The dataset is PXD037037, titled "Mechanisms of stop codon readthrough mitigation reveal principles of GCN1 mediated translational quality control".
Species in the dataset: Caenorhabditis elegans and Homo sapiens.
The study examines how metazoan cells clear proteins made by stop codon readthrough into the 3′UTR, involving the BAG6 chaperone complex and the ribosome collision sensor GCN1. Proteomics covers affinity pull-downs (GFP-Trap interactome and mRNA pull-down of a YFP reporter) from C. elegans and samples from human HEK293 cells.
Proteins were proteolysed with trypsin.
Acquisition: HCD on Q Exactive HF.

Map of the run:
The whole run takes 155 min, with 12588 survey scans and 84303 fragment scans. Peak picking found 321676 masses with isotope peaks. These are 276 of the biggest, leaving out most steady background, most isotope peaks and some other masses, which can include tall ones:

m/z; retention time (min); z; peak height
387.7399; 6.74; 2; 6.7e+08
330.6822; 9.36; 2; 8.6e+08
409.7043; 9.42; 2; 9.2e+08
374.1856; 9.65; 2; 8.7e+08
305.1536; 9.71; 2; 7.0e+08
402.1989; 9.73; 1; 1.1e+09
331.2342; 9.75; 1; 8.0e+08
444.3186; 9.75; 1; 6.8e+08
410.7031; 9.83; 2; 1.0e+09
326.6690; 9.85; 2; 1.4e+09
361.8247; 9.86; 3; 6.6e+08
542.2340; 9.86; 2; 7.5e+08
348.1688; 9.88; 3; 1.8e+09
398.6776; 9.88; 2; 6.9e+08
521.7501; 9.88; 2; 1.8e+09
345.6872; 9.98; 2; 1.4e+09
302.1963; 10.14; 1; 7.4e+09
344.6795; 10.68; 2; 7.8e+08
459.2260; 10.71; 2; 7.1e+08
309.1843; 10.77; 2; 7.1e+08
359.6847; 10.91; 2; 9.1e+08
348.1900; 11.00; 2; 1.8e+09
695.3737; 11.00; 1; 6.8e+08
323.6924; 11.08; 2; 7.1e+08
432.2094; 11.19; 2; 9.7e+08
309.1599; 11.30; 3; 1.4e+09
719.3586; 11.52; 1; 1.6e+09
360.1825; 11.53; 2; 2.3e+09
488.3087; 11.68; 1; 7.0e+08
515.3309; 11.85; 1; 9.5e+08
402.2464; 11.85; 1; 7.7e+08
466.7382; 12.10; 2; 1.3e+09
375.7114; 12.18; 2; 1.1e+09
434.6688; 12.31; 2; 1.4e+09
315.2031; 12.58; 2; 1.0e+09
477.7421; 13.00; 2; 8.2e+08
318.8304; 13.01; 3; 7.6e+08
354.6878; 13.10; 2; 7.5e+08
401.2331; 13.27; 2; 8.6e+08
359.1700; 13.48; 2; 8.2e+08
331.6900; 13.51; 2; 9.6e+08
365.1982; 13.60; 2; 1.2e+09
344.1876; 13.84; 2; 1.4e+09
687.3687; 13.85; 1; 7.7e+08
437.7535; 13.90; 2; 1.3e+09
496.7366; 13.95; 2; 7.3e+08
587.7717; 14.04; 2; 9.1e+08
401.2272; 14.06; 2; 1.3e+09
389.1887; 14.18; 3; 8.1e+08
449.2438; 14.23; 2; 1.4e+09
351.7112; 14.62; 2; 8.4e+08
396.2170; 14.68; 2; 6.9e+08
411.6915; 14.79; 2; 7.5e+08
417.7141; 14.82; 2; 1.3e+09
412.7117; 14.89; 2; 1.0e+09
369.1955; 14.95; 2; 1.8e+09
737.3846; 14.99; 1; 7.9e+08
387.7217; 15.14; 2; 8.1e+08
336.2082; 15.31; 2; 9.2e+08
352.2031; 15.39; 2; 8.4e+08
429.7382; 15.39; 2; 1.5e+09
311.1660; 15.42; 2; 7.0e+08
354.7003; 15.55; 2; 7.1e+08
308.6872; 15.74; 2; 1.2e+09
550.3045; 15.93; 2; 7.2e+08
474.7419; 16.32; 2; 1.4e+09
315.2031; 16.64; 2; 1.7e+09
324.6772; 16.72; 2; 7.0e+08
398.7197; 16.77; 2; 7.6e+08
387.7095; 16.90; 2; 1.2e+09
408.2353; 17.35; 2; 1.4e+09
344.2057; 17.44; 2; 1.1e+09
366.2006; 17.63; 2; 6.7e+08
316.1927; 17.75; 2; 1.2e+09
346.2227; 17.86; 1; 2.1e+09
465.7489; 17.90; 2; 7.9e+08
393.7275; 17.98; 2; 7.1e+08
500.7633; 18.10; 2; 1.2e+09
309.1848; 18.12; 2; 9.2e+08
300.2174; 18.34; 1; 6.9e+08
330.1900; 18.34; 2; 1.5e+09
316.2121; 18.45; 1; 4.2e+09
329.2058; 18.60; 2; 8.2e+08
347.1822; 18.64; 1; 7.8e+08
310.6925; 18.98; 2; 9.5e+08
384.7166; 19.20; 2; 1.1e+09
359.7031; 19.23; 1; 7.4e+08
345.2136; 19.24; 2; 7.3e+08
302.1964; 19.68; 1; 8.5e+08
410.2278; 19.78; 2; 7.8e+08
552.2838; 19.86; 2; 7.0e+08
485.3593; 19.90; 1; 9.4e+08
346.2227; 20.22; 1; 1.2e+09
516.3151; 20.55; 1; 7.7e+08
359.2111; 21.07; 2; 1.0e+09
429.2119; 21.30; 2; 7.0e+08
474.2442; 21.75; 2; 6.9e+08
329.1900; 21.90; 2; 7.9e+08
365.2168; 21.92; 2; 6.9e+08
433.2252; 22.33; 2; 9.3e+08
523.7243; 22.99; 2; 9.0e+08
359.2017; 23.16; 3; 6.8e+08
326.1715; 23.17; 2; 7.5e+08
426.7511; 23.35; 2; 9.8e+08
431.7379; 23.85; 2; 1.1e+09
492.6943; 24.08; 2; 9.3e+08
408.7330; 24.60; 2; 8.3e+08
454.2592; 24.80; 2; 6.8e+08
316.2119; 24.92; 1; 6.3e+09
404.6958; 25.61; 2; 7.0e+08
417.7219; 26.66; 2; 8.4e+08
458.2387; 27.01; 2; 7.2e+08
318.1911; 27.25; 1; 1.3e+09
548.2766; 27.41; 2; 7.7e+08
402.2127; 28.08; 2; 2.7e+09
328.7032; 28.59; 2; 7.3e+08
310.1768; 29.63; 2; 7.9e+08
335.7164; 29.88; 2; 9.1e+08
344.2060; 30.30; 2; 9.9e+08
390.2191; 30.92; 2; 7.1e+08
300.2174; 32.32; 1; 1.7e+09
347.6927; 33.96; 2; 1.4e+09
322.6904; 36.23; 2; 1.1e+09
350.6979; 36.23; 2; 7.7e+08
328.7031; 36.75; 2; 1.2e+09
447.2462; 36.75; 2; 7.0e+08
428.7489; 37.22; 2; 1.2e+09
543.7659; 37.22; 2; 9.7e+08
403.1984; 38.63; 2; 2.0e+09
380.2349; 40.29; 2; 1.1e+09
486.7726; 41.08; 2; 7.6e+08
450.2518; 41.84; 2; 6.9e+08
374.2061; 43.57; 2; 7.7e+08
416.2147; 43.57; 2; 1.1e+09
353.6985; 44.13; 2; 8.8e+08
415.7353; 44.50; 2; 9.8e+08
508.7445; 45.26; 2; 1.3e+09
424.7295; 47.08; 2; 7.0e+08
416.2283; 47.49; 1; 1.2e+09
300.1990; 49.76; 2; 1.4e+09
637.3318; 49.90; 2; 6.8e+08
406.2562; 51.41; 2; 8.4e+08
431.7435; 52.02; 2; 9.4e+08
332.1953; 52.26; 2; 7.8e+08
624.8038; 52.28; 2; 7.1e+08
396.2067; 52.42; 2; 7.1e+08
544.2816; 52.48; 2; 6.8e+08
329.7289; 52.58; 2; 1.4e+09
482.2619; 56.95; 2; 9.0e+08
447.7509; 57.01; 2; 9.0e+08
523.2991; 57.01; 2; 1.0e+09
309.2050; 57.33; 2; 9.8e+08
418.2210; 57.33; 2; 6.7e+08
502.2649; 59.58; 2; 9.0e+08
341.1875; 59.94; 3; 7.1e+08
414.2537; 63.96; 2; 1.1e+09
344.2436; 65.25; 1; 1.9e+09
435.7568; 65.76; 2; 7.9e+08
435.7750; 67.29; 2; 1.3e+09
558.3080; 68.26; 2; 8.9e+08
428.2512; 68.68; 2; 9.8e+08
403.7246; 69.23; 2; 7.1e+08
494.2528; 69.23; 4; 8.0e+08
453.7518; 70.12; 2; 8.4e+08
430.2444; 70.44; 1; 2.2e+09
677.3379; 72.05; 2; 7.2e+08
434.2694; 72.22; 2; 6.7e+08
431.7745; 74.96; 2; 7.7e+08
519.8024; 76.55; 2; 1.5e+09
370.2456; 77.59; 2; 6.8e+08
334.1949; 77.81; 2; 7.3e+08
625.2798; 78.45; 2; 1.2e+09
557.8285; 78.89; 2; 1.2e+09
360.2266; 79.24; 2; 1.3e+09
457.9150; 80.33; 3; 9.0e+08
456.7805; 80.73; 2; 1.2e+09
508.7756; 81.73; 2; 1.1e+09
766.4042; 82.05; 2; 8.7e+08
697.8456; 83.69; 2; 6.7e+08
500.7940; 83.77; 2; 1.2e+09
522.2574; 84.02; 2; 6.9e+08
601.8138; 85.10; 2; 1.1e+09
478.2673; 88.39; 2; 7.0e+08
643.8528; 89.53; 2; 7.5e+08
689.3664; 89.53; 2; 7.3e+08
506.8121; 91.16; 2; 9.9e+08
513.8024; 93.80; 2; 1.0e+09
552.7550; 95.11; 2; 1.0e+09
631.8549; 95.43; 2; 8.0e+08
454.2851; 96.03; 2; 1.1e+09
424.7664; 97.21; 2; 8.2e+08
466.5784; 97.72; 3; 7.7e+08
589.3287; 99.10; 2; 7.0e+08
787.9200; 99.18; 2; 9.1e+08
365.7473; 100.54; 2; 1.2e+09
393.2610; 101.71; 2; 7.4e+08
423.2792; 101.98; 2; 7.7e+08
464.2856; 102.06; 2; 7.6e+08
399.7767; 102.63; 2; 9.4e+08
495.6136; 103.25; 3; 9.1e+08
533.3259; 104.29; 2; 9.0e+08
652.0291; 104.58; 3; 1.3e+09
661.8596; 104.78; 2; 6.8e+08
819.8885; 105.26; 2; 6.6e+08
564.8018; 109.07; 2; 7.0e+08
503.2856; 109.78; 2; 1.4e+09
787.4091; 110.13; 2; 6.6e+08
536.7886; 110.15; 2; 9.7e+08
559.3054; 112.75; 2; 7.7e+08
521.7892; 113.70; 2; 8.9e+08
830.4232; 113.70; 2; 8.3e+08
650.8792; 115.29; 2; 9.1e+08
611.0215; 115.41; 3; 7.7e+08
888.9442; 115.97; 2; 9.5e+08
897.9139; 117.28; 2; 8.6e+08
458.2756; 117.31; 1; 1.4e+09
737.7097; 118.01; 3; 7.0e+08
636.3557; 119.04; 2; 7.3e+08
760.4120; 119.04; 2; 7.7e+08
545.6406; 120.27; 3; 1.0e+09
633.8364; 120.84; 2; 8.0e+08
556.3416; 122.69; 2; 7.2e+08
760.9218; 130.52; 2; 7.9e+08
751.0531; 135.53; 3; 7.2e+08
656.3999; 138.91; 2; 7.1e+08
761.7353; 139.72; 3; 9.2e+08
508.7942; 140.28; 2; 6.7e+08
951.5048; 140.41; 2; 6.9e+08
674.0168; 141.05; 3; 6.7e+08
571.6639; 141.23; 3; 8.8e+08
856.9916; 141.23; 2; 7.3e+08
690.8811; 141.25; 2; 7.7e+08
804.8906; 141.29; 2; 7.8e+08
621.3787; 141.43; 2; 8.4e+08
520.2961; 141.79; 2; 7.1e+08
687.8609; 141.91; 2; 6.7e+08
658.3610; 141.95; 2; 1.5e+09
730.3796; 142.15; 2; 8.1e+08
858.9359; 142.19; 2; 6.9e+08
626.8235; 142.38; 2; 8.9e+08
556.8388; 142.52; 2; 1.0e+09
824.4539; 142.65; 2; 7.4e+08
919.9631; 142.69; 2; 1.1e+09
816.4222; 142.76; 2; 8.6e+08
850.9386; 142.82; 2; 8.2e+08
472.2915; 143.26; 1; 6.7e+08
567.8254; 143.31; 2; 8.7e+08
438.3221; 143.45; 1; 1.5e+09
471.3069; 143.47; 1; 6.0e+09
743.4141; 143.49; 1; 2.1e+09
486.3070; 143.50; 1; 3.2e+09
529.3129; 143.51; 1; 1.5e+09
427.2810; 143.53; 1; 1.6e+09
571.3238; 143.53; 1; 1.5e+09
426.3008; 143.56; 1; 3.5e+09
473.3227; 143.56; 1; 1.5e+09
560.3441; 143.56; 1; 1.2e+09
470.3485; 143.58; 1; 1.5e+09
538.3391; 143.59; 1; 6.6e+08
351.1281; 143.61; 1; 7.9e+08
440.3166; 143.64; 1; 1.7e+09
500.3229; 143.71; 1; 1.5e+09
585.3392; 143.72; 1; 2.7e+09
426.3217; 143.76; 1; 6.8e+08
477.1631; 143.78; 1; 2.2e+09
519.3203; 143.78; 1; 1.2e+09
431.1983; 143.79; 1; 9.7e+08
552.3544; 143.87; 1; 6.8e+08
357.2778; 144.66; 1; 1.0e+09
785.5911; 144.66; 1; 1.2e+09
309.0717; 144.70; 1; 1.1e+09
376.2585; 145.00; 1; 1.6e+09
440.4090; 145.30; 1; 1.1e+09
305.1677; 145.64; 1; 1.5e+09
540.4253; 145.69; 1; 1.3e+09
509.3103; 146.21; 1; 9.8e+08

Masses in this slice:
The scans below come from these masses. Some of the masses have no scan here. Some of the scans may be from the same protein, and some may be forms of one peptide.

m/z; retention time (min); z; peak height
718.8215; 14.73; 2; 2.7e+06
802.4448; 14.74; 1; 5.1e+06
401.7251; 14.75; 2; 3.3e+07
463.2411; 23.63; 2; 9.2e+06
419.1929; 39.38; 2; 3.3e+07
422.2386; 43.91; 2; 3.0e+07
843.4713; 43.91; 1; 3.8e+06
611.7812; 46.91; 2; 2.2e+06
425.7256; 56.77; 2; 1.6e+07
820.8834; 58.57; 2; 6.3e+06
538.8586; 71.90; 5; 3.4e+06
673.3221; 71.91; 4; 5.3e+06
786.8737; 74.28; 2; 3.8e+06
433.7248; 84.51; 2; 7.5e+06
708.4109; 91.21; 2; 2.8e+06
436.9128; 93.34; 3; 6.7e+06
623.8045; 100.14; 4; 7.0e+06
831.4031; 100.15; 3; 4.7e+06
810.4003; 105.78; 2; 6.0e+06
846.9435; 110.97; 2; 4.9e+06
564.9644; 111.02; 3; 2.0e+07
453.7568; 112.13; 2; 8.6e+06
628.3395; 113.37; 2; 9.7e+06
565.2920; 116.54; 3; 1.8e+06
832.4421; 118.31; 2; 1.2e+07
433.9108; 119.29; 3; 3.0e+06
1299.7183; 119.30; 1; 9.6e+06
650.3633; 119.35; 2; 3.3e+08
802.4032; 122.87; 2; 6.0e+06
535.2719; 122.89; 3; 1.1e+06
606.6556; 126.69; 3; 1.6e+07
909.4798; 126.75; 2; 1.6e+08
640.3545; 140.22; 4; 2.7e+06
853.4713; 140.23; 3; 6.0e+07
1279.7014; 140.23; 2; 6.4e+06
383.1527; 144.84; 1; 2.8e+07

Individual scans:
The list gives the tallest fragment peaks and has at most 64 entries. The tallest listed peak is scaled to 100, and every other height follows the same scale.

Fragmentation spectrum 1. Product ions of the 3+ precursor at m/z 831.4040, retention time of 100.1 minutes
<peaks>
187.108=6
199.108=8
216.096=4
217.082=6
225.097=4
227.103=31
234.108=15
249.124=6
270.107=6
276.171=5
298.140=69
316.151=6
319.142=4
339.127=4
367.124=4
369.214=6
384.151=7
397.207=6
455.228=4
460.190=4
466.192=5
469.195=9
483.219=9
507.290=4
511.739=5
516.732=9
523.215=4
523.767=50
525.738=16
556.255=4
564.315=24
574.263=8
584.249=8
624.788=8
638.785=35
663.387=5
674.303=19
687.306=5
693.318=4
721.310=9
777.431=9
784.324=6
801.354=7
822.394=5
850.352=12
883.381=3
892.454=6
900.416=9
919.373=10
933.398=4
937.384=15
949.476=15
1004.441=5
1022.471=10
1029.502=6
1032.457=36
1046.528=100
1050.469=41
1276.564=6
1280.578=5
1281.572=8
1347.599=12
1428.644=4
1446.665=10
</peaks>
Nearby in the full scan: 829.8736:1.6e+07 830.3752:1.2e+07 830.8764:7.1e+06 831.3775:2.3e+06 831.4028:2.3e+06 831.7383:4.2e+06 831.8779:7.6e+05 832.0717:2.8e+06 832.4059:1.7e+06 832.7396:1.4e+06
Assignments: 507.290 y4, 564.315 y5, 663.387 y6, 777.431 y7, 892.454 y8, 949.476 y9, 1046.528 y10, 523.767 y10²⁺, 187.108 b2, 316.151 b3, 584.249 b5, 721.310 b6, 850.352 b7, 937.384 b8, 469.195 b8²⁺, 1050.469 b9, 525.738 b9²⁺, 574.263 b10²⁺, 1276.564 b11, 638.785 b11²⁺, 1347.599 b12, 674.303 b12²⁺, 1446.665 b13, 1029.502 y10-NH3, 298.140 b3-H2O, 919.373 b8-H2O, 460.190 b8-H2O²⁺, 1032.457 b9-H2O, 516.732 b9-H2O²⁺, 556.255 a5, 693.318 a6, 1022.471 a9, 199.108 int. PE-CO, 217.082 int. ES, 227.103 int. PE, 270.107 int. PGD, 319.142 int. GFN, 384.151 int. PGDN, 397.207 int. PEAV, 483.219 int. PGDNV
Candidate: SVEMHHESLPEAVPGDNVGFNVK (prob. 0.99)

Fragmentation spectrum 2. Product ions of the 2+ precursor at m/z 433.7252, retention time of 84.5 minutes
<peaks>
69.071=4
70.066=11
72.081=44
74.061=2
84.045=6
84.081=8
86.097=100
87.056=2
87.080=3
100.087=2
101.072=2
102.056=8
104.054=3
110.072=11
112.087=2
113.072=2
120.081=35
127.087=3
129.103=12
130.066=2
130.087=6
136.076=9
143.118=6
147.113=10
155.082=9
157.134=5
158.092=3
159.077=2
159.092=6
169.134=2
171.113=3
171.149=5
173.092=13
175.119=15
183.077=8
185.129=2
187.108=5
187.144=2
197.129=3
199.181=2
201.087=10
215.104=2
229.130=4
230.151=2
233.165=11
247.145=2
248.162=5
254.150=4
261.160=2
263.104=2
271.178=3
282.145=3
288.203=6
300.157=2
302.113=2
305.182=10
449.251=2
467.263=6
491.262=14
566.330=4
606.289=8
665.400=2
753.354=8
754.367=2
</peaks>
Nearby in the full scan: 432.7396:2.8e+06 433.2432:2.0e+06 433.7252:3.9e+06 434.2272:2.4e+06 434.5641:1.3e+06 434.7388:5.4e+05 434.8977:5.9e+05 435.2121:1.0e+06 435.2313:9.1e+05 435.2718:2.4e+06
Assignments: 147.113 y1, 248.162 y2, 305.182 y3, 491.262 y4, 606.289 y5, 753.354 y6, 261.160 b2, 129.103 y1-H2O, 130.087 y1-NH3, 230.151 y2-H2O, 233.165 a2, 159.077 int. GT, 263.104 int. FD, 302.113 int. DW, 74.061 imm(T), 84.081 imm(K-NH3), 86.097 imm(L/I), 120.081 imm(F), 159.092 imm(W)
Candidate: IFDWGTK (prob. 0.99)

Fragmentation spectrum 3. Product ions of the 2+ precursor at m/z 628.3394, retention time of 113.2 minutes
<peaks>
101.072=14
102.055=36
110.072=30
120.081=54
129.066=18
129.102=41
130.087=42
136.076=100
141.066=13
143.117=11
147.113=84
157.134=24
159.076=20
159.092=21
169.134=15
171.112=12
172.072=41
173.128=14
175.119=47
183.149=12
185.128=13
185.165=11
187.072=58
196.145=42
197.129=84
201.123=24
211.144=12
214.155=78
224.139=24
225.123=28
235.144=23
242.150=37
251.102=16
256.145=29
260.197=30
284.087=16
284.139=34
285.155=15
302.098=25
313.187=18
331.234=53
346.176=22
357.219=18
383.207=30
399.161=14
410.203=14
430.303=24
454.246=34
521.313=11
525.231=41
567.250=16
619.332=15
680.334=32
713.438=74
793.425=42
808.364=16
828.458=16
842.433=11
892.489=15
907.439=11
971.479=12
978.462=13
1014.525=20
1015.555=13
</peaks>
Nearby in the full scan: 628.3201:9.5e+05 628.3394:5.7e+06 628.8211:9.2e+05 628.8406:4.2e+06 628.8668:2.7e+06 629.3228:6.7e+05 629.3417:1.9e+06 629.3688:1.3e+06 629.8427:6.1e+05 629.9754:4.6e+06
Assignments: 175.119 y1, 567.250 y4, 680.334 y5, 793.425 y6, 892.489 y7, 201.123 b2, 346.176 b3-H2O, 173.128 a2, 619.332 parent-H2O²⁺, 136.076 imm(Y)
Candidate: LSYVILNYDR (prob. 0.98)

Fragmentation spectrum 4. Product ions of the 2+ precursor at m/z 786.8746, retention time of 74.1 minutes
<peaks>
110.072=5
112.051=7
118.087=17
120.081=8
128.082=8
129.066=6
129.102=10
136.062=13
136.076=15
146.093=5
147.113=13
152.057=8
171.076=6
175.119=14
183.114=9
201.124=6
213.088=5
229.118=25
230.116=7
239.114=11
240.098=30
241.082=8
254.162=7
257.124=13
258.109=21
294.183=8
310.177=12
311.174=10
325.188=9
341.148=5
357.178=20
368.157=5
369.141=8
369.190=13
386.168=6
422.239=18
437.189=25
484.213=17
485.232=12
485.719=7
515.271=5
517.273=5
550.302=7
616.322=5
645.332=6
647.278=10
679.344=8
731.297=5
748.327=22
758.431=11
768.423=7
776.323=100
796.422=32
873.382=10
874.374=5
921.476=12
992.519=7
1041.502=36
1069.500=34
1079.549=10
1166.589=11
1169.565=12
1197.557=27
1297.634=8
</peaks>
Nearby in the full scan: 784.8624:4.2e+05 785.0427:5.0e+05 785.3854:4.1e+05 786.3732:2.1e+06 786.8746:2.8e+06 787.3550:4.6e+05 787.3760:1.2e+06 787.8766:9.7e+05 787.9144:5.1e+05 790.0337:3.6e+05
Assignments: 175.119 y1, 517.273 y5, 645.332 y6, 921.476 y8, 992.519 y9, 1079.549 y10, 1166.589 y11, 1297.634 y12, 171.076 b2-H2O, 258.109 b3-H2O, 136.076 imm(Y)
Candidate: TSSMSSAYLQGDVAR (prob. 0.90)

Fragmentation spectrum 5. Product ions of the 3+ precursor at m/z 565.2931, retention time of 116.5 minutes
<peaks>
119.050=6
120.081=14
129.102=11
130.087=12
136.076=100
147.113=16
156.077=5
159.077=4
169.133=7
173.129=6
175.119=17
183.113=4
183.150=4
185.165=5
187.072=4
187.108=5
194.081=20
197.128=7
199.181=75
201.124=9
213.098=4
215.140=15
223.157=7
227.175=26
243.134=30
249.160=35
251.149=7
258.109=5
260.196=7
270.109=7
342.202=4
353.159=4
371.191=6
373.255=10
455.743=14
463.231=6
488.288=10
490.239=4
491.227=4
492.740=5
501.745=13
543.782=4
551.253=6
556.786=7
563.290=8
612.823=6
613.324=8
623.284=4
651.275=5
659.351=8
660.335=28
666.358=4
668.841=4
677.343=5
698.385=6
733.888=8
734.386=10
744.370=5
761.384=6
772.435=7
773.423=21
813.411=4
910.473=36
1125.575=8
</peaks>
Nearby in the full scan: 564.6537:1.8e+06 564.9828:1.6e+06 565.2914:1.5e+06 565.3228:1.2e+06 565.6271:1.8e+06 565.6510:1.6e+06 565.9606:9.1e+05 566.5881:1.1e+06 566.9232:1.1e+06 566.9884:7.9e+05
Assignments: 147.113 y1, 260.196 y2, 698.385 y6, 813.411 y7, 910.473 y8, 455.743 y8²⁺, 129.102 y1-H2O, 130.087 y1-NH3, 249.160 a2, 371.191 int. LQE, 463.231 int. LHPN[+0.9840], 651.275 int. PN[+0.9840]AFGY, 120.081 imm(F), 136.076 imm(Y)
Candidate: YLQELHPN[+0.9840]AFGYIK (prob. 0.70)

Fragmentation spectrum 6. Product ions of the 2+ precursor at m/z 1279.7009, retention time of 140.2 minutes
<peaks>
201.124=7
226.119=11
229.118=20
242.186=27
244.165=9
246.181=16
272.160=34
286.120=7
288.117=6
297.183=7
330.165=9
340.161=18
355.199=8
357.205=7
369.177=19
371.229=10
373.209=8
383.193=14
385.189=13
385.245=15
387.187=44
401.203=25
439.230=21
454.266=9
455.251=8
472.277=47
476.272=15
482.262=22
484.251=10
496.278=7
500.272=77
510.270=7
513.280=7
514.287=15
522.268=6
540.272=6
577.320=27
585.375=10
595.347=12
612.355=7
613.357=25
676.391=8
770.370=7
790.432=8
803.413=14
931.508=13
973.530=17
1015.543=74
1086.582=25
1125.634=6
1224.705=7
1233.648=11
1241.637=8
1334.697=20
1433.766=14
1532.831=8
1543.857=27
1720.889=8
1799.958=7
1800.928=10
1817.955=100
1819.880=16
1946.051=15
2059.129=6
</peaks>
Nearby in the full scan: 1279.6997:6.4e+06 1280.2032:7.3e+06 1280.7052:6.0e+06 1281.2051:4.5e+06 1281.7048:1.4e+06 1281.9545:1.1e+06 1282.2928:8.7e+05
Assignments: 246.181 y2, 476.272 y4, 577.320 y5, 676.391 y6, 790.432 y7, 1015.543 y9, 1086.582 y10, 1233.648 y11, 1334.697 y12, 1433.766 y13, 1532.831 y14, 1720.889 y16, 1817.955 y17, 1946.051 y18, 973.530 y18²⁺, 2059.129 y19, 229.118 b2, 330.165 b3, 387.187 b4, 500.272 b5, 613.357 b6, 1125.634 b11, 1224.705 b12, 1543.857 b15, 1800.928 y17-NH3, 369.177 b4-H2O, 482.262 b5-H2O, 595.347 b6-H2O, 201.124 a2, 472.277 a5, 226.119 int. PQ, 242.186 int. IK, 272.160 int. TGI, 286.120 int. PGM, 288.117 int. ETG, 340.161 int. PQN, 385.189 int. PGMV, 385.245 int. TGII, 401.203 int. ETGI, 439.230 int. PQNV
Candidate: VETGIIKPGMVVTFAPQNVTTEVK (prob. 0.99)

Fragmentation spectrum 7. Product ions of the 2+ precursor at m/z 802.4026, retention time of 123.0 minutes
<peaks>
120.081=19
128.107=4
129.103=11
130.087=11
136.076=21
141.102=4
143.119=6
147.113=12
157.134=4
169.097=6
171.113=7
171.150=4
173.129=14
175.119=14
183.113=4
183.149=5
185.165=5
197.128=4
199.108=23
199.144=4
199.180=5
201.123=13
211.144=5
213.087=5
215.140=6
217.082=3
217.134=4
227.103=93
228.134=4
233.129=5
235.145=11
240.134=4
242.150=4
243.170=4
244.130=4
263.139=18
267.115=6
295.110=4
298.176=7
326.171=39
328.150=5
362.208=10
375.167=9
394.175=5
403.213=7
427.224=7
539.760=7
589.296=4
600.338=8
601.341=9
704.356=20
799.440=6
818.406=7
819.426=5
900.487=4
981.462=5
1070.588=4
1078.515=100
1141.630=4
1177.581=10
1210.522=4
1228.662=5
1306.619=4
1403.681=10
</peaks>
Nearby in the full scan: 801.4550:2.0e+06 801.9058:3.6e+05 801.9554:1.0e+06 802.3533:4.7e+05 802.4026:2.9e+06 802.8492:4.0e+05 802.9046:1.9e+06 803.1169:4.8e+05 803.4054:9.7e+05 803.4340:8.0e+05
Assignments: 175.119 y1, 403.213 y3, 704.356 y6, 818.406 y7, 981.462 y8, 1078.515 y9, 539.760 y9²⁺, 1177.581 y10, 589.296 y10²⁺, 1306.619 y11, 1403.681 y12, 201.123 b2, 298.176 b3, 427.224 b4, 183.113 b2-H2O, 173.129 a2, 171.113 int. TP-CO, 197.128 int. VP, 199.108 int. TP, 227.103 int. PE, 326.171 int. PEV, 328.150 int. TPE, 375.167 int. PYN, 120.081 imm(F), 136.076 imm(Y)
Candidate: VTPEVPYNPGFPMR (prob. 0.99)

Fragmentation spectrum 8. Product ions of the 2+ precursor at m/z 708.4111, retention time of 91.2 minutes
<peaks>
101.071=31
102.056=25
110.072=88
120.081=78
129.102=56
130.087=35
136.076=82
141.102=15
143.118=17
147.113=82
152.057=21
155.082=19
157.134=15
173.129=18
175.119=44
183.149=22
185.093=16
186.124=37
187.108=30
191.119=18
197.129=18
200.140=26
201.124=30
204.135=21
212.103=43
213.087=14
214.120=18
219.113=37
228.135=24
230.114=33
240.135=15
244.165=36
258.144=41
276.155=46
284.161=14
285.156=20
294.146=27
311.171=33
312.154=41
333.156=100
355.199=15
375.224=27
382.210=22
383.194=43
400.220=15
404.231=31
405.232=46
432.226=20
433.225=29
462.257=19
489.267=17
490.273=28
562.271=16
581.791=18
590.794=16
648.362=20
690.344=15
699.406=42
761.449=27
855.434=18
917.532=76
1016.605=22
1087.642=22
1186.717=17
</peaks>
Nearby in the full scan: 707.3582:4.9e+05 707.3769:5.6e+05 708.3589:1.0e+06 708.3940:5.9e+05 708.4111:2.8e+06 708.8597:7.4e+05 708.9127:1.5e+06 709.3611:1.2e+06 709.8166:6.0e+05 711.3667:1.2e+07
Assignments: 147.113 y1, 276.155 y2, 375.224 y3, 462.257 y4, 648.362 y5, 761.449 y6, 917.532 y8, 1016.605 y9, 1087.642 y10, 1186.717 y11, 230.114 b2, 400.220 b4, 129.102 y1-H2O, 130.087 y1-NH3, 258.144 y2-H2O, 212.103 b2-H2O, 213.087 b2-NH3, 311.171 b3-H2O, 312.154 b3-NH3, 382.210 b4-H2O, 383.194 b4-NH3, 101.071 a1, 699.406 parent-H2O²⁺, 228.135 int. AVG, 102.056 imm(E)
Candidate: QTVAVGVIK[+58.0055]SVEK (prob. 0.75)

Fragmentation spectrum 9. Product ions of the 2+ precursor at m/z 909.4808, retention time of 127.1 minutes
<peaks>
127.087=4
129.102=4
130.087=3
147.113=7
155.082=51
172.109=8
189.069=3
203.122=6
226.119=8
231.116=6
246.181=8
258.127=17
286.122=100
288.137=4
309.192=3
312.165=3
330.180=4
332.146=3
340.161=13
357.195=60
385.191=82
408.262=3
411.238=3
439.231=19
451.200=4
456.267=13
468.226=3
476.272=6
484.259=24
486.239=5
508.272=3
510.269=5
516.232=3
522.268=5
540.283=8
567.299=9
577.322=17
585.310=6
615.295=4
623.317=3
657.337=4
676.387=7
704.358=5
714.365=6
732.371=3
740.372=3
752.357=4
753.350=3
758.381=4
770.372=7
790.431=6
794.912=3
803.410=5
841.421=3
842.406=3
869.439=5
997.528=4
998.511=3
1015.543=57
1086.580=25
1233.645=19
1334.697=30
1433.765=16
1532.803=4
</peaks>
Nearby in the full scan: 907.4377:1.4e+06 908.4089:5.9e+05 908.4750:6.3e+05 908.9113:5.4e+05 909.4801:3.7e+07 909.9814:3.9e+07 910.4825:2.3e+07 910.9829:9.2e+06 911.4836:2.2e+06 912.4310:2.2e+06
Compared with scan 6, this peptide measures about 740.44 Da lighter. Shared peaks include that scan's y5, y6, y7, y9, y10, y11, y12 and y13. Moved by the same mass: that scan's b11 to 385.191 (b4 here), b12 to 484.259 (b5 here), b15 to 803.410 (b8 here).
Assignments: 147.113 y1, 246.181 y2, 476.272 y4, 577.322 y5, 676.387 y6, 790.431 y7, 1015.543 y9, 508.272 y9²⁺, 1086.580 y10, 1233.645 y11, 1334.697 y12, 1433.765 y13, 155.082 b2, 286.122 b3, 385.191 b4, 484.259 b5, 585.310 b6, 732.371 b7, 803.410 b8, 129.102 y1-H2O, 130.087 y1-NH3, 997.528 y9-H2O, 998.511 y9-NH3, 567.299 b6-H2O, 714.365 b7-H2O, 127.087 a2, 258.127 a3, 357.195 a4, 456.267 a5, 189.069 int. GM, 203.122 int. MV-CO, 226.119 int. PQ, 231.116 int. MV, 288.137 int. GMV, 332.146 int. TTE, 340.161 int. PQN, 439.231 int. PQNV
Candidate: PGMVVTFAPQNVTTEVK (prob. 0.99)

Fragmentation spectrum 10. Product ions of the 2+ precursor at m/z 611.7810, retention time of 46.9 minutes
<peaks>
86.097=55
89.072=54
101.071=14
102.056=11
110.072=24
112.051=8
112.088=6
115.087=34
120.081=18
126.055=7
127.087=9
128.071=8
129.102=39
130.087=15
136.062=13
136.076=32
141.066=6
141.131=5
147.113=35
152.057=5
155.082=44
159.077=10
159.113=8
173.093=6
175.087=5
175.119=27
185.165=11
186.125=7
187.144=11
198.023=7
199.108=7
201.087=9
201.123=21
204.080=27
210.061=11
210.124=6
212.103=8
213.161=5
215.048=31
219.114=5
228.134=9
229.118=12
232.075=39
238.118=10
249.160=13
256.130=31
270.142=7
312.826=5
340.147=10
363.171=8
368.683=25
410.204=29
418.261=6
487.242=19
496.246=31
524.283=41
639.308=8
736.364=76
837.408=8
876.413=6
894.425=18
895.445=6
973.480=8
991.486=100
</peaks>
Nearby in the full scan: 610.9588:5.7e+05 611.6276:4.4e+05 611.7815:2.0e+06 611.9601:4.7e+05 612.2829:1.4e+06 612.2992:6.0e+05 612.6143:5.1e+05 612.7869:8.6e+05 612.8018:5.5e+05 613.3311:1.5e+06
Assignments: 175.119 y1, 524.283 y4, 639.308 y5, 736.364 y6, 368.683 y6²⁺, 837.408 y7, 894.425 y8, 991.486 y9, 496.246 y9²⁺, 232.075 b2, 410.204 y7-H2O²⁺, 876.413 y8-H2O, 973.480 y9-H2O, 487.242 y9-H2O²⁺, 204.080 a2, 127.087 int. PG-CO, 141.066 int. GT-H2O, 155.082 int. PG, 159.077 int. GT, 199.108 int. TP, 238.118 int. PGT-H2O, 256.130 int. PGT, 112.088 imm(R-NH3), 136.076 imm(Y)
Candidate: AC[+57.0215]PGTPDSYVR (prob. 0.99)

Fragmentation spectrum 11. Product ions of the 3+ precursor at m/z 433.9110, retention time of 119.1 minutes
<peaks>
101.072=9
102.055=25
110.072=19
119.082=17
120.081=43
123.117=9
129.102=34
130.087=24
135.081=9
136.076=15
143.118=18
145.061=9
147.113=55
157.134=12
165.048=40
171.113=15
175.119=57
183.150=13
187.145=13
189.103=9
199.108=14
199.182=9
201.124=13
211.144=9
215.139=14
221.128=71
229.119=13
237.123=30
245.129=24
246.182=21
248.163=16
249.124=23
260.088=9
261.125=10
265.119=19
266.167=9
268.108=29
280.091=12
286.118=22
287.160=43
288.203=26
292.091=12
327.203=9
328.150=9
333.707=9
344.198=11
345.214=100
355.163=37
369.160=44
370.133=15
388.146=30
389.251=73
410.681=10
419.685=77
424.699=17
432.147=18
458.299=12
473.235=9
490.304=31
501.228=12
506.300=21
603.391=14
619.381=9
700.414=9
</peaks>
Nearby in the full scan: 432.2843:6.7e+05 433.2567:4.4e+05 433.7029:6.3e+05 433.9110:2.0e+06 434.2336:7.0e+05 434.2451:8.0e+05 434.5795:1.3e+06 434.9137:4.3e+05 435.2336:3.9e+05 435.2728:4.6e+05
Assignments: 147.113 y1, 248.163 y2, 345.214 y3, 458.299 y4, 700.414 y6, 145.061 b2, 260.088 b3, 388.146 b5, 501.228 b6, 129.102 y1-H2O, 130.087 y1-NH3, 327.203 y3-H2O, 370.133 b5-H2O, 473.235 a6, 102.055 imm(E)
Candidate: SGDAGIVELIPTK (prob. 0.99)

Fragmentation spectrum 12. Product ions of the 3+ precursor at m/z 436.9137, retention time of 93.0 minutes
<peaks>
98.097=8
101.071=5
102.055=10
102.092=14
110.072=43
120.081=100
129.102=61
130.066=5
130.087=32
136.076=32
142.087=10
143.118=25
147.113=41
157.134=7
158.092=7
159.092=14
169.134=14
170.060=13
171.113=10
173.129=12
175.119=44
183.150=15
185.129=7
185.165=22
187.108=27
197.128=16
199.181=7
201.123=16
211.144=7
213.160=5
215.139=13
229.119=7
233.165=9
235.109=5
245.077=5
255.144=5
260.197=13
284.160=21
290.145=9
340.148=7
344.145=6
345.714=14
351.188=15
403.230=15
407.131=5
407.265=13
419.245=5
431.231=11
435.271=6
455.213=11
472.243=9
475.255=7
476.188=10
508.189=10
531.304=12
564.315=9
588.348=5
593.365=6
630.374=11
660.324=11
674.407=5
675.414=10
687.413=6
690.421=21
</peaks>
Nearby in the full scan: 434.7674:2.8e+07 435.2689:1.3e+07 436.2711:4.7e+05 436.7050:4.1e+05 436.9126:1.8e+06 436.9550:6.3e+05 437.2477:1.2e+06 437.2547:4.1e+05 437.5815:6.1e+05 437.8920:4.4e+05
Assignments: 147.113 y1, 260.197 y2, 407.265 y3, 593.365 y4, 690.421 y5, 345.714 y5²⁺, 419.245 y6²⁺, 472.243 b4, 129.102 y1-H2O, 130.087 y1-NH3, 211.144 b2-NH3, 455.213 b4-NH3, 431.231 parent-NH3³⁺, 344.145 int. VED, 102.055 imm(E), 120.081 imm(F)
Candidate: KVEDFPK[+58.0055]FLK (prob. 0.75)

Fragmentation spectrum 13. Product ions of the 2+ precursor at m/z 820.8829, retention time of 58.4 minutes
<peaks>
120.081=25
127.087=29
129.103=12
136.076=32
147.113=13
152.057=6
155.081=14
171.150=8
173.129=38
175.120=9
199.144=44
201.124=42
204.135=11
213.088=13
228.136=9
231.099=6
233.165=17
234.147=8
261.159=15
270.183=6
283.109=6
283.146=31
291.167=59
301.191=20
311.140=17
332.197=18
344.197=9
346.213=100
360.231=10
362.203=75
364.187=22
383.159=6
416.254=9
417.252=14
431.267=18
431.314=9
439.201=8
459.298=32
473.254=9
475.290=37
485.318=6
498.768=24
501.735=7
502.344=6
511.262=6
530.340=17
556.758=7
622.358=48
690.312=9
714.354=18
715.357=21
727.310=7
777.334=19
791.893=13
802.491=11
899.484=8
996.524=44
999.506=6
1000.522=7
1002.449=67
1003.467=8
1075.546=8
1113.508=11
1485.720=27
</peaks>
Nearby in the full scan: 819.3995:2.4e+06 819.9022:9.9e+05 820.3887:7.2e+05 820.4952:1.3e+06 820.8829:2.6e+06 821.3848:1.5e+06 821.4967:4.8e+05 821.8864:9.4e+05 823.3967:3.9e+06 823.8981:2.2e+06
Assignments: 147.113 y1, 690.312 y7, 777.334 y8, 1002.449 y10, 501.735 y10²⁺, 201.124 b2, 364.187 b3, 511.262 b4, 129.103 y1-H2O, 556.758 y11-H2O²⁺, 173.129 a2, 439.201 int. YFQ, 120.081 imm(F), 136.076 imm(Y)
Candidate: TVYFQPQSGGANDEK (prob. 0.99)

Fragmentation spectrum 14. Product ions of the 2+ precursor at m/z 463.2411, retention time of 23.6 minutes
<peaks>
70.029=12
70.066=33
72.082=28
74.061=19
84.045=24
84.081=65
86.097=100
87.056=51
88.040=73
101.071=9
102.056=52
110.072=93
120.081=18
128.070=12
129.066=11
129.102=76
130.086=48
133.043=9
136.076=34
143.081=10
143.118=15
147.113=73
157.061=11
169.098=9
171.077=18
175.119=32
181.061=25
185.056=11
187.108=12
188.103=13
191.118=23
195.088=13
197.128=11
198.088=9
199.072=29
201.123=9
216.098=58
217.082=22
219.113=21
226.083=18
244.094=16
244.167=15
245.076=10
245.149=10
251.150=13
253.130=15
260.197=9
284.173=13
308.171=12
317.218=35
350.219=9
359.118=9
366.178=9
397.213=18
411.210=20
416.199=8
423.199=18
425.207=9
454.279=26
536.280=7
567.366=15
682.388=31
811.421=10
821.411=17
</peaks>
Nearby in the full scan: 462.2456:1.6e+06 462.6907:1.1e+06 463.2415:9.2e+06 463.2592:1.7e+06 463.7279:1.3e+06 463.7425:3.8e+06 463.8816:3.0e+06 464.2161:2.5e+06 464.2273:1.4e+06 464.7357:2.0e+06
Assignments: 147.113 y1, 260.197 y2, 317.218 y3, 454.279 y4, 567.366 y5, 682.388 y6, 811.421 y7, 244.094 b2, 359.118 b3, 129.102 y1-H2O, 130.086 y1-NH3, 397.213 y7-H2O²⁺, 226.083 b2-H2O, 87.056 a1, 216.098 a2, 308.171 int. LHG, 366.178 int. DLH, 423.199 int. DLHG, 84.045 imm(E-H2O), 84.081 imm(K-NH3), 86.097 imm(L/I), 88.040 imm(D), 102.056 imm(E), 110.072 imm(H)
Candidate: NEDLHGLK (prob. 0.99)

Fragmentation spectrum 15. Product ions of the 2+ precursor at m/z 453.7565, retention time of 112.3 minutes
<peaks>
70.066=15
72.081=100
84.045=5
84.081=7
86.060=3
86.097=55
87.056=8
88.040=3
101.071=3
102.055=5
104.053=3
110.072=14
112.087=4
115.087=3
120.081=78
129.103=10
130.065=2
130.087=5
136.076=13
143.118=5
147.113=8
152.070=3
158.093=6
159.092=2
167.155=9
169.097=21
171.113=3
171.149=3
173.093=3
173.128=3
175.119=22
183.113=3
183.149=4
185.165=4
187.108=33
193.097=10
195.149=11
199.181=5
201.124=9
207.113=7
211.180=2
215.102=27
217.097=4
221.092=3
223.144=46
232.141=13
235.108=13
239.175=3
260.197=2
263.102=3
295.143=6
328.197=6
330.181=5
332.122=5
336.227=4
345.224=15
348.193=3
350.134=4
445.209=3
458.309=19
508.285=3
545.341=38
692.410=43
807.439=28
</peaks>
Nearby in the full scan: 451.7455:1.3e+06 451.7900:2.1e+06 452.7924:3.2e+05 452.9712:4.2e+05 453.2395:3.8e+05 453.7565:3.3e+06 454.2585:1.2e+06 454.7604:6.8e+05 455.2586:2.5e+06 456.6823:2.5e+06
Assignments: 175.119 y1, 232.141 y2, 345.224 y3, 458.309 y4, 545.341 y5, 692.410 y6, 807.439 y7, 215.102 b2, 158.093 y1-NH3, 328.197 y3-NH3, 187.108 a2, 143.118 int. LG-CO, 171.113 int. LG, 173.128 int. SL-CO, 183.113 int. SL-H2O, 201.124 int. SL, 207.113 int. FS-CO, 217.097 int. FS-H2O, 235.108 int. FS, 263.102 int. DF, 330.181 int. FSL-H2O, 332.122 int. DFS-H2O, 348.193 int. FSL, 350.134 int. DFS, 72.081 imm(V), 86.097 imm(L/I), 88.040 imm(D), 112.087 imm(R-NH3), 120.081 imm(F)
Candidate: VDFSLLGR (prob. 0.99)

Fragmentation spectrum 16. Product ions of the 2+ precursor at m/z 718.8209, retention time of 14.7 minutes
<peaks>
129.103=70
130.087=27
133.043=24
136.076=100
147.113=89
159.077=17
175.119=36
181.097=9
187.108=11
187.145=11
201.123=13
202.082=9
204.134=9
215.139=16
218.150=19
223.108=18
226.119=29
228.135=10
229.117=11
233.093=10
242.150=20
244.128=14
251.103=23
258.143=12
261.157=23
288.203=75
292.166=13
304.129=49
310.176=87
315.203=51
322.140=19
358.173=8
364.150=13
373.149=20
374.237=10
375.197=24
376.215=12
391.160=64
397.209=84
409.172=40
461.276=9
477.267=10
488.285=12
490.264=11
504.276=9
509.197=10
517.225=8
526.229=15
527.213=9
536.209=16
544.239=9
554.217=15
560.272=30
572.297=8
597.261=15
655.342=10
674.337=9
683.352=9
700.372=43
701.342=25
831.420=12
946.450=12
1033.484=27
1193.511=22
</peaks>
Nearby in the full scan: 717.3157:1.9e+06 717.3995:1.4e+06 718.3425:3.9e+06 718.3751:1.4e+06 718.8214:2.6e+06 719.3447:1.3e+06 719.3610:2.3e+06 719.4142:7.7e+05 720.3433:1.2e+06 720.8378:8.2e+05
Assignments: 147.113 y1, 218.150 y2, 315.203 y3, 831.420 y7, 946.450 y8, 1033.484 y9, 1193.511 y10, 597.261 y10²⁺, 244.128 b3, 129.103 y1-H2O, 130.087 y1-NH3, 201.123 y2-NH3, 226.119 b3-H2O, 517.225 int. DSK[+58.0055]Q, 133.043 imm(C(cam))
Candidate: GSVC[+57.0215]SDSK[+58.0055]QDPAK (prob. 0.70)

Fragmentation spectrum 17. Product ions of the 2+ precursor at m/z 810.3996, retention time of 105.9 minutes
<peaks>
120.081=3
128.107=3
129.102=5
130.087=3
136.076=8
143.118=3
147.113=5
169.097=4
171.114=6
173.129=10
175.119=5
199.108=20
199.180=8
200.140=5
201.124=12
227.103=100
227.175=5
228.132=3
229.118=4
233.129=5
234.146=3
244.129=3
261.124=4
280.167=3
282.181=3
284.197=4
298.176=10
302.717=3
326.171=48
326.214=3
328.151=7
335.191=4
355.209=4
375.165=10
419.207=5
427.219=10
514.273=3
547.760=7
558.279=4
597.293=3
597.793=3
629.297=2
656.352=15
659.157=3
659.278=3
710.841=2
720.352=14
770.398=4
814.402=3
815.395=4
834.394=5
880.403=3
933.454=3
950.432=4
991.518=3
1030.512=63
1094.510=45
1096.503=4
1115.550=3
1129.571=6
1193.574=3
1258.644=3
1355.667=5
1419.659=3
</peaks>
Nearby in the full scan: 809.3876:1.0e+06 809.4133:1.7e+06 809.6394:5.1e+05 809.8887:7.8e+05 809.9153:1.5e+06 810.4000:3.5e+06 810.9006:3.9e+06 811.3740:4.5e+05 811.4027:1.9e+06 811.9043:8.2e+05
Compared with scan 7, the neutral mass is about 15.99 Da heavier. Shared peaks include scan 7's b2, b3, b4 and y1. Moved by the same mass, divided by the ion's charge: that scan's y3 to 419.207, y6 to 720.352, y7 to 834.394, y9 to 1094.510, y9²⁺ to 547.760.
Assignments: 175.119 y1, 419.207 y3, 720.352 y6, 834.394 y7, 1094.510 y9, 547.760 y9²⁺, 1193.574 y10, 597.293 y10²⁺, 201.124 b2, 298.176 b3, 427.219 b4, 355.209 y3-CH4SO, 656.352 y6-CH4SO, 770.398 y7-CH4SO, 933.454 y8-CH4SO, 1030.512 y9-CH4SO, 1355.667 y12-CH4SO, 280.167 b3-H2O, 173.129 a2, 326.171 int. PEV, 328.151 int. TPE, 375.165 int. PYN, 120.081 imm(F), 136.076 imm(Y), 597.793 y10²⁺ isotope
Candidate: VTPEVPYNPGFPM[+15.9949]R (prob. 0.99)

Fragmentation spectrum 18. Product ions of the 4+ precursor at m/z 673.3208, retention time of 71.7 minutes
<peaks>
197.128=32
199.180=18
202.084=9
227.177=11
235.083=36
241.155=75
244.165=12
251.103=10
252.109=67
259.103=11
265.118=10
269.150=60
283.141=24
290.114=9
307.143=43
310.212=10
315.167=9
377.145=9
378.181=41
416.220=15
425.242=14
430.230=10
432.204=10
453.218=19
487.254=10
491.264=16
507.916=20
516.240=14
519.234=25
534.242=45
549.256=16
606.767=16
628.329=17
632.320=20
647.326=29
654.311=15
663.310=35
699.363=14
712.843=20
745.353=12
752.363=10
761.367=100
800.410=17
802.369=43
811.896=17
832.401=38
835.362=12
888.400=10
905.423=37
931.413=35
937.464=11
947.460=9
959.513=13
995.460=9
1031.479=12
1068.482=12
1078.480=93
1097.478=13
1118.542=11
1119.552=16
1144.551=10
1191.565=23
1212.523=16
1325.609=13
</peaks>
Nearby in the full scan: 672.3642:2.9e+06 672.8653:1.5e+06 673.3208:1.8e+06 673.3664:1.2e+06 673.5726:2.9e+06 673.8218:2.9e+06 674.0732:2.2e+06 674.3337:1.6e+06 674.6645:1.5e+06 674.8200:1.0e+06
Assignments: 307.143 y2, 378.181 y3, 491.264 y4, 628.329 y5, 699.363 y6, 800.410 y7, 937.464 y8, 549.256 y9²⁺, 1212.523 y10, 606.767 y10²⁺, 1325.609 y11, 663.310 y11²⁺, 712.843 y12²⁺, 761.367 y13²⁺, 507.916 y13³⁺, 811.896 y14²⁺, 252.109 b2, 534.242 b5, 647.326 b6, 905.423 b9, 453.218 b9²⁺, 1068.482 b10, 290.114 y2-NH3, 654.311 y11-H2O²⁺, 752.363 y13-H2O²⁺, 235.083 b2-NH3, 516.240 b5-H2O, 315.167 b6-H2O²⁺, 888.400 b9-NH3, 197.128 int. PV, 202.084 int. SN, 259.103 int. SNG, 265.118 int. YT, 283.141 int. PGQ, 310.212 int. PVL, 425.242 int. PVLD
Candidate: NHPGQISNGYTPVLDC[+57.0215]HTAHIAC[+57.0215]K (prob. 0.99)

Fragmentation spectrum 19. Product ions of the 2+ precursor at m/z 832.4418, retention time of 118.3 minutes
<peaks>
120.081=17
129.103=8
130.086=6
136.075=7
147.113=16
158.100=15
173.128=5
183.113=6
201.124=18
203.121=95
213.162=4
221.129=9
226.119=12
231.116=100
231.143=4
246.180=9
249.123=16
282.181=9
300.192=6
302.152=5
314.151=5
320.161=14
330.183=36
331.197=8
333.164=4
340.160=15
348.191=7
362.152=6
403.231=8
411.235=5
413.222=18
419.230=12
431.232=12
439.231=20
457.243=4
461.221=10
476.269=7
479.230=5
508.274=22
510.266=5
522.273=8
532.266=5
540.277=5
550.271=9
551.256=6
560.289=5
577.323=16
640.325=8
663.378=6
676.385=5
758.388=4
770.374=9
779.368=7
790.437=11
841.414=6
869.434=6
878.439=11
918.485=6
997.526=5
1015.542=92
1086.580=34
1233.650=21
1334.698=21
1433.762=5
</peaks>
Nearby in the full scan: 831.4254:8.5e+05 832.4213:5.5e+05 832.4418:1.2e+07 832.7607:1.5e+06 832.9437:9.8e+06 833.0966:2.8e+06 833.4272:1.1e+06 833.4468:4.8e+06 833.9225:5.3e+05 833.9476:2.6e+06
Relative to scan 9, this peptide measures about 154.08 Da lighter. Recurring here: that scan's y6, y7, y9, y9²⁺, y10, y11, y12 and y13. Moved by the same mass: that scan's b4 to 231.116 (b2 here), b5 to 330.183 (b3 here), b6 to 431.232 (b4 here).
Assignments: 147.113 y1, 246.180 y2, 476.269 y4, 577.323 y5, 676.385 y6, 790.437 y7, 918.485 y8, 1015.542 y9, 508.274 y9²⁺, 1086.580 y10, 1233.650 y11, 1334.698 y12, 1433.762 y13, 231.116 b2, 330.183 b3, 431.232 b4, 129.103 y1-H2O, 130.086 y1-NH3, 997.526 y9-H2O, 413.222 b4-H2O, 560.289 b5-H2O, 203.121 a2, 173.128 int. VT-CO, 183.113 int. VT-H2O, 201.124 int. VT, 221.129 int. TF-CO, 226.119 int. PQ, 249.123 int. TF, 282.181 int. VVT-H2O, 300.192 int. VVT, 302.152 int. TFA-H2O, 320.161 int. TFA, 340.160 int. PQN, 348.191 int. VTF, 419.230 int. VTFA, 439.231 int. PQNV, 540.277 int. PQNVT, 120.081 imm(F)
Candidate: MVVTFAPQNVTTEVK (prob. 0.99)

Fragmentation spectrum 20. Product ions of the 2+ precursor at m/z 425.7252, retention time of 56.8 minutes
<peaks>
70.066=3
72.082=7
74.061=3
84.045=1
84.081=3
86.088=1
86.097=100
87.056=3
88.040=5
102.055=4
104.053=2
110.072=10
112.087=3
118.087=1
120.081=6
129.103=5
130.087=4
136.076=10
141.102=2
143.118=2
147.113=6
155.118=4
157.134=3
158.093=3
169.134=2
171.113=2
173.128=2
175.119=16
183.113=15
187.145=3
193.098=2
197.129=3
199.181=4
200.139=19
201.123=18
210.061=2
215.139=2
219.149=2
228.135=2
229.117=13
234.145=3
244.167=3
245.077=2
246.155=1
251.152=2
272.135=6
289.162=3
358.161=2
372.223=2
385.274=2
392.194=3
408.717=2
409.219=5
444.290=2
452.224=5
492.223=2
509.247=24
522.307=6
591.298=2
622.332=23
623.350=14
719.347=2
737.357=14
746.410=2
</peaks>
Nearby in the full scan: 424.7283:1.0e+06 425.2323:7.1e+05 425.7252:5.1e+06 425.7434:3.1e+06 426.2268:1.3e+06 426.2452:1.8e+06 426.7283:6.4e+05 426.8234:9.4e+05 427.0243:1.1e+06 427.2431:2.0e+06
Assignments: 175.119 y1, 289.162 y2, 452.224 y3, 509.247 y4, 622.332 y5, 737.357 y6, 229.117 b2, 158.093 y1-NH3, 272.135 y2-NH3, 492.223 y4-NH3, 719.347 y6-H2O, 201.123 a2, 143.118 int. LG-CO, 171.113 int. LG, 86.097 imm(L/I), 87.056 imm(N), 88.040 imm(D), 112.087 imm(R-NH3), 136.076 imm(Y)
Candidate: LDLGYNR (prob. 0.99)

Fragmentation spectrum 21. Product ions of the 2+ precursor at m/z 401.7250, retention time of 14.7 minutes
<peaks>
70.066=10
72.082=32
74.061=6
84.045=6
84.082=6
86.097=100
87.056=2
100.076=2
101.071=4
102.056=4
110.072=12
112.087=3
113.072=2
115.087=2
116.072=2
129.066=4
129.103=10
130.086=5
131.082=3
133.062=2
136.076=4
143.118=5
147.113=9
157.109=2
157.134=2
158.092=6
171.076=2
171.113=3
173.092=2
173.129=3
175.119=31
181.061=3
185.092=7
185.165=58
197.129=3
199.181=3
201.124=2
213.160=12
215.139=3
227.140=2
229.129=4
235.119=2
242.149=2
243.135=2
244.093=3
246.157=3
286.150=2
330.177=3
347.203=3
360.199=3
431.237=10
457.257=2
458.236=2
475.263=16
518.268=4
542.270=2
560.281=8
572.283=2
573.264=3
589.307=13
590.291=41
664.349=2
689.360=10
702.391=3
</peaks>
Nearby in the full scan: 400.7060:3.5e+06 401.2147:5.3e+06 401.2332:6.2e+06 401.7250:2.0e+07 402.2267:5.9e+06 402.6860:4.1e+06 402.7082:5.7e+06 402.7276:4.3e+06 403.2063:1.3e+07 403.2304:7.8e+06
Assignments: 175.119 y1, 246.157 y2, 347.203 y3, 475.263 y4, 590.291 y5, 689.360 y6, 213.160 b2, 157.109 y1-H2O, 158.092 y1-NH3, 229.129 y2-NH3, 330.177 y3-NH3, 457.257 y4-H2O, 458.236 y4-NH3, 572.283 y5-H2O, 573.264 y5-NH3, 185.165 a2, 173.092 int. TA, 244.093 int. DQ, 72.082 imm(V), 74.061 imm(T), 84.045 imm(Q-NH3), 86.097 imm(L/I), 101.071 imm(Q), 112.087 imm(R-NH3)
Candidate: LVDQTAR (prob. 0.99)

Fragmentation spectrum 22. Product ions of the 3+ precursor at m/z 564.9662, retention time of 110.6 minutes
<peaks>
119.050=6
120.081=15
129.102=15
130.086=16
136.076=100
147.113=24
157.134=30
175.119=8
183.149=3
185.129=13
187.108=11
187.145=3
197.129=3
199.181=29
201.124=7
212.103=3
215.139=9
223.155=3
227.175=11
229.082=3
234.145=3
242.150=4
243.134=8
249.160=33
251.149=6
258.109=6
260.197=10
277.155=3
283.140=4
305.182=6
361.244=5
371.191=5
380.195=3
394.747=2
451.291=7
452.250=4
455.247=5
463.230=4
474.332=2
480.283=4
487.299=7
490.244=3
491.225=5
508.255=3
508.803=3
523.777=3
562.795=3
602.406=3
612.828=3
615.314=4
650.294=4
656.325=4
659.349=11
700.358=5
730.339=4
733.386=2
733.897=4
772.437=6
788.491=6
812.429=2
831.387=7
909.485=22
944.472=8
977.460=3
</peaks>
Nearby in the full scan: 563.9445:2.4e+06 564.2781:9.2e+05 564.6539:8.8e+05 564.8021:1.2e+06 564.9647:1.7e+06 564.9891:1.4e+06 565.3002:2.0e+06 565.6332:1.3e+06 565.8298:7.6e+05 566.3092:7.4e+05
Assignments: 147.113 y1, 260.197 y2, 480.283 y4, 812.429 y7, 909.485 y8, 455.247 y8²⁺, 523.777 y9²⁺, 277.155 b2, 129.102 y1-H2O, 130.086 y1-NH3, 700.358 y12-NH3²⁺, 249.160 a2, 212.103 int. PN, 215.139 int. EL-CO, 223.155 int. LH-CO, 242.150 int. LQ, 243.134 int. EL, 251.149 int. LH, 258.109 int. QE, 283.140 int. PNA, 371.191 int. LQE, 380.195 int. ELH, 508.255 int. QELH, 650.294 int. PNAFGY, 120.081 imm(F), 136.076 imm(Y)
Candidate: YLQELHPNAFGYIK (prob. 0.99)

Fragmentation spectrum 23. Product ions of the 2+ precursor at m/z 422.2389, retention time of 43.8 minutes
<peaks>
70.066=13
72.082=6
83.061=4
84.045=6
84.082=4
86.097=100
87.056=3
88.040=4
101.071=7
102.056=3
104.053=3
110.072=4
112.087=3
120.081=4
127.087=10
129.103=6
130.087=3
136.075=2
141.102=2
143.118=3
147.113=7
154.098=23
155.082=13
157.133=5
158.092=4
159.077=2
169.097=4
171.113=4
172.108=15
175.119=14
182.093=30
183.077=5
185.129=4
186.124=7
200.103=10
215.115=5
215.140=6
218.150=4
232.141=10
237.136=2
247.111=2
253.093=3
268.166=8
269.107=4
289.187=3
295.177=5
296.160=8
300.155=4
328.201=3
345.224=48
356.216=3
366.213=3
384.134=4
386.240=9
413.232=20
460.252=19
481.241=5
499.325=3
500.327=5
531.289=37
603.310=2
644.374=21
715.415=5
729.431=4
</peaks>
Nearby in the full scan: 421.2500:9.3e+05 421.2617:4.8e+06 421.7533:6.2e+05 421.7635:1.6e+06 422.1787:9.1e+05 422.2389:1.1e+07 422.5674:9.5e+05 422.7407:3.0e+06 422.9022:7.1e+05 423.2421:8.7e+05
Assignments: 175.119 y1, 232.141 y2, 345.224 y3, 460.252 y4, 531.289 y5, 644.374 y6, 715.415 y7, 200.103 b2, 158.092 y1-NH3, 215.115 y2-NH3, 328.201 y3-NH3, 182.093 b2-H2O, 183.077 b2-NH3, 295.177 b3-H2O, 296.160 b3-NH3, 366.213 b4-H2O, 481.241 b5-H2O, 101.071 a1, 172.108 a2, 413.232 parent-H2O²⁺, 143.118 int. IG-CO, 157.133 int. AI-CO, 171.113 int. IG, 185.129 int. AI, 300.155 int. IAD, 84.045 imm(Q-NH3), 86.097 imm(L/I), 88.040 imm(D), 112.087 imm(R-NH3)
Candidate: QAIADIGR (prob. 0.99)

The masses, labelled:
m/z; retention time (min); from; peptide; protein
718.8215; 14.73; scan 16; GSVC[+57.0215]SDSK[+58.0055]QDPAK (uncertain); eef-1A.1, if the peptide is right
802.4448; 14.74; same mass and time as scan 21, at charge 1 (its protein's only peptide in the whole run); LVDQTAR; snrp-3 (rests on one peptide)
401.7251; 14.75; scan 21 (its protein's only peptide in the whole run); LVDQTAR; snrp-3 (rests on one peptide)
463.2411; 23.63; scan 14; NEDLHGLK; F54D1.6
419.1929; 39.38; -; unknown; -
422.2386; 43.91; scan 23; QAIADIGR; F54D1.6
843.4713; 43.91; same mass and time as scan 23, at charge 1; QAIADIGR; F54D1.6
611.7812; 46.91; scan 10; AC[+57.0215]PGTPDSYVR; F54D1.6
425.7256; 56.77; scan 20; LDLGYNR; lron-7 (or a close relative)
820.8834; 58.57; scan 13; TVYFQPQSGGANDEK; F54D1.6
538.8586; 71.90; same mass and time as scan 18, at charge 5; NHPGQISNGYTPVLDC[+57.0215]HTAHIAC[+57.0215]K; eef-1A.1
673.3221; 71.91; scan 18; NHPGQISNGYTPVLDC[+57.0215]HTAHIAC[+57.0215]K; eef-1A.1
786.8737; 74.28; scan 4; TSSMSSAYLQGDVAR; F54D1.6
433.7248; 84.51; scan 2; IFDWGTK; F54D1.6
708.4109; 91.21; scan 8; QTVAVGVIK[+58.0055]SVEK (uncertain); eef-1A.1, if the peptide is right
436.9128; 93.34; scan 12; KVEDFPK[+58.0055]FLK (uncertain); eef-1A.1, if the peptide is right
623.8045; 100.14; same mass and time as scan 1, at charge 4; SVEMHHESLPEAVPGDNVGFNVK; eef-1A.1
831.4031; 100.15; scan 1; SVEMHHESLPEAVPGDNVGFNVK; eef-1A.1
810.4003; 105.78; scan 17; VTPEVPYNPGFPM[+15.9949]R; F54D1.6
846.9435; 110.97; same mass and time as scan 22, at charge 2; YLQELHPNAFGYIK; lron-7
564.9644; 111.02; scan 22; YLQELHPNAFGYIK; lron-7
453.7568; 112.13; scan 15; VDFSLLGR; F54D1.6
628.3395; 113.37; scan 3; LSYVILNYDR; F54D1.6 (or a close relative)
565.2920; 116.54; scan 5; YLQELHPN[+0.9840]AFGYIK (uncertain); lron-7, if the peptide is right
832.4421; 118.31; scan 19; MVVTFAPQNVTTEVK; eef-1A.1
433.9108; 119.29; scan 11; SGDAGIVELIPTK; eef-1A.1
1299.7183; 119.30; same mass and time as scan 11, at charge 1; SGDAGIVELIPTK; eef-1A.1
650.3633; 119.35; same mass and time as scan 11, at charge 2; SGDAGIVELIPTK; eef-1A.1
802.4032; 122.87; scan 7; VTPEVPYNPGFPMR; F54D1.6
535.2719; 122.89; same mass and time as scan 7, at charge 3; VTPEVPYNPGFPMR; F54D1.6
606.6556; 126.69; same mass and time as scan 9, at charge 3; PGMVVTFAPQNVTTEVK; eef-1A.1
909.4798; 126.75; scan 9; PGMVVTFAPQNVTTEVK; eef-1A.1
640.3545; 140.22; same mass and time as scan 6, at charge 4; VETGIIKPGMVVTFAPQNVTTEVK; eef-1A.1
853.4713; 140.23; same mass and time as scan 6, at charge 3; VETGIIKPGMVVTFAPQNVTTEVK; eef-1A.1
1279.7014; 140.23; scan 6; VETGIIKPGMVVTFAPQNVTTEVK; eef-1A.1
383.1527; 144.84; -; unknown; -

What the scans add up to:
- Scans 1, 6, 9, 11, 18 and 19: 6 peptides of Elongation factor 1-alpha (eef-1A.1, P53013). These scans cover residues 267-313, 348-371 and 396-408 of its 463 residues. Scans 8, 12 and 16 may belong here too.
- Scans 2, 3, 4, 7, 10, 13, 14, 15, 17 and 23: 9 peptides of Uncharacterized protein F54D1.6 (F54D1.6, Q20762). These scans cover residues 193-203, 272-281, 418-439, 675-682, 759-772, 884-891, 1251-1265 and 1413-1420 of its 1423 residues. 1 of the peptides could also come from a close relative.
- Scans 20 and 22: 2 peptides of LRRCT domain-containing protein (lron-7, A0A4V0IJI7). These scans cover residues 305-311 and 456-469 of its 633 residues. 1 of the peptides could also come from a close relative. Scan 5 may belong here too.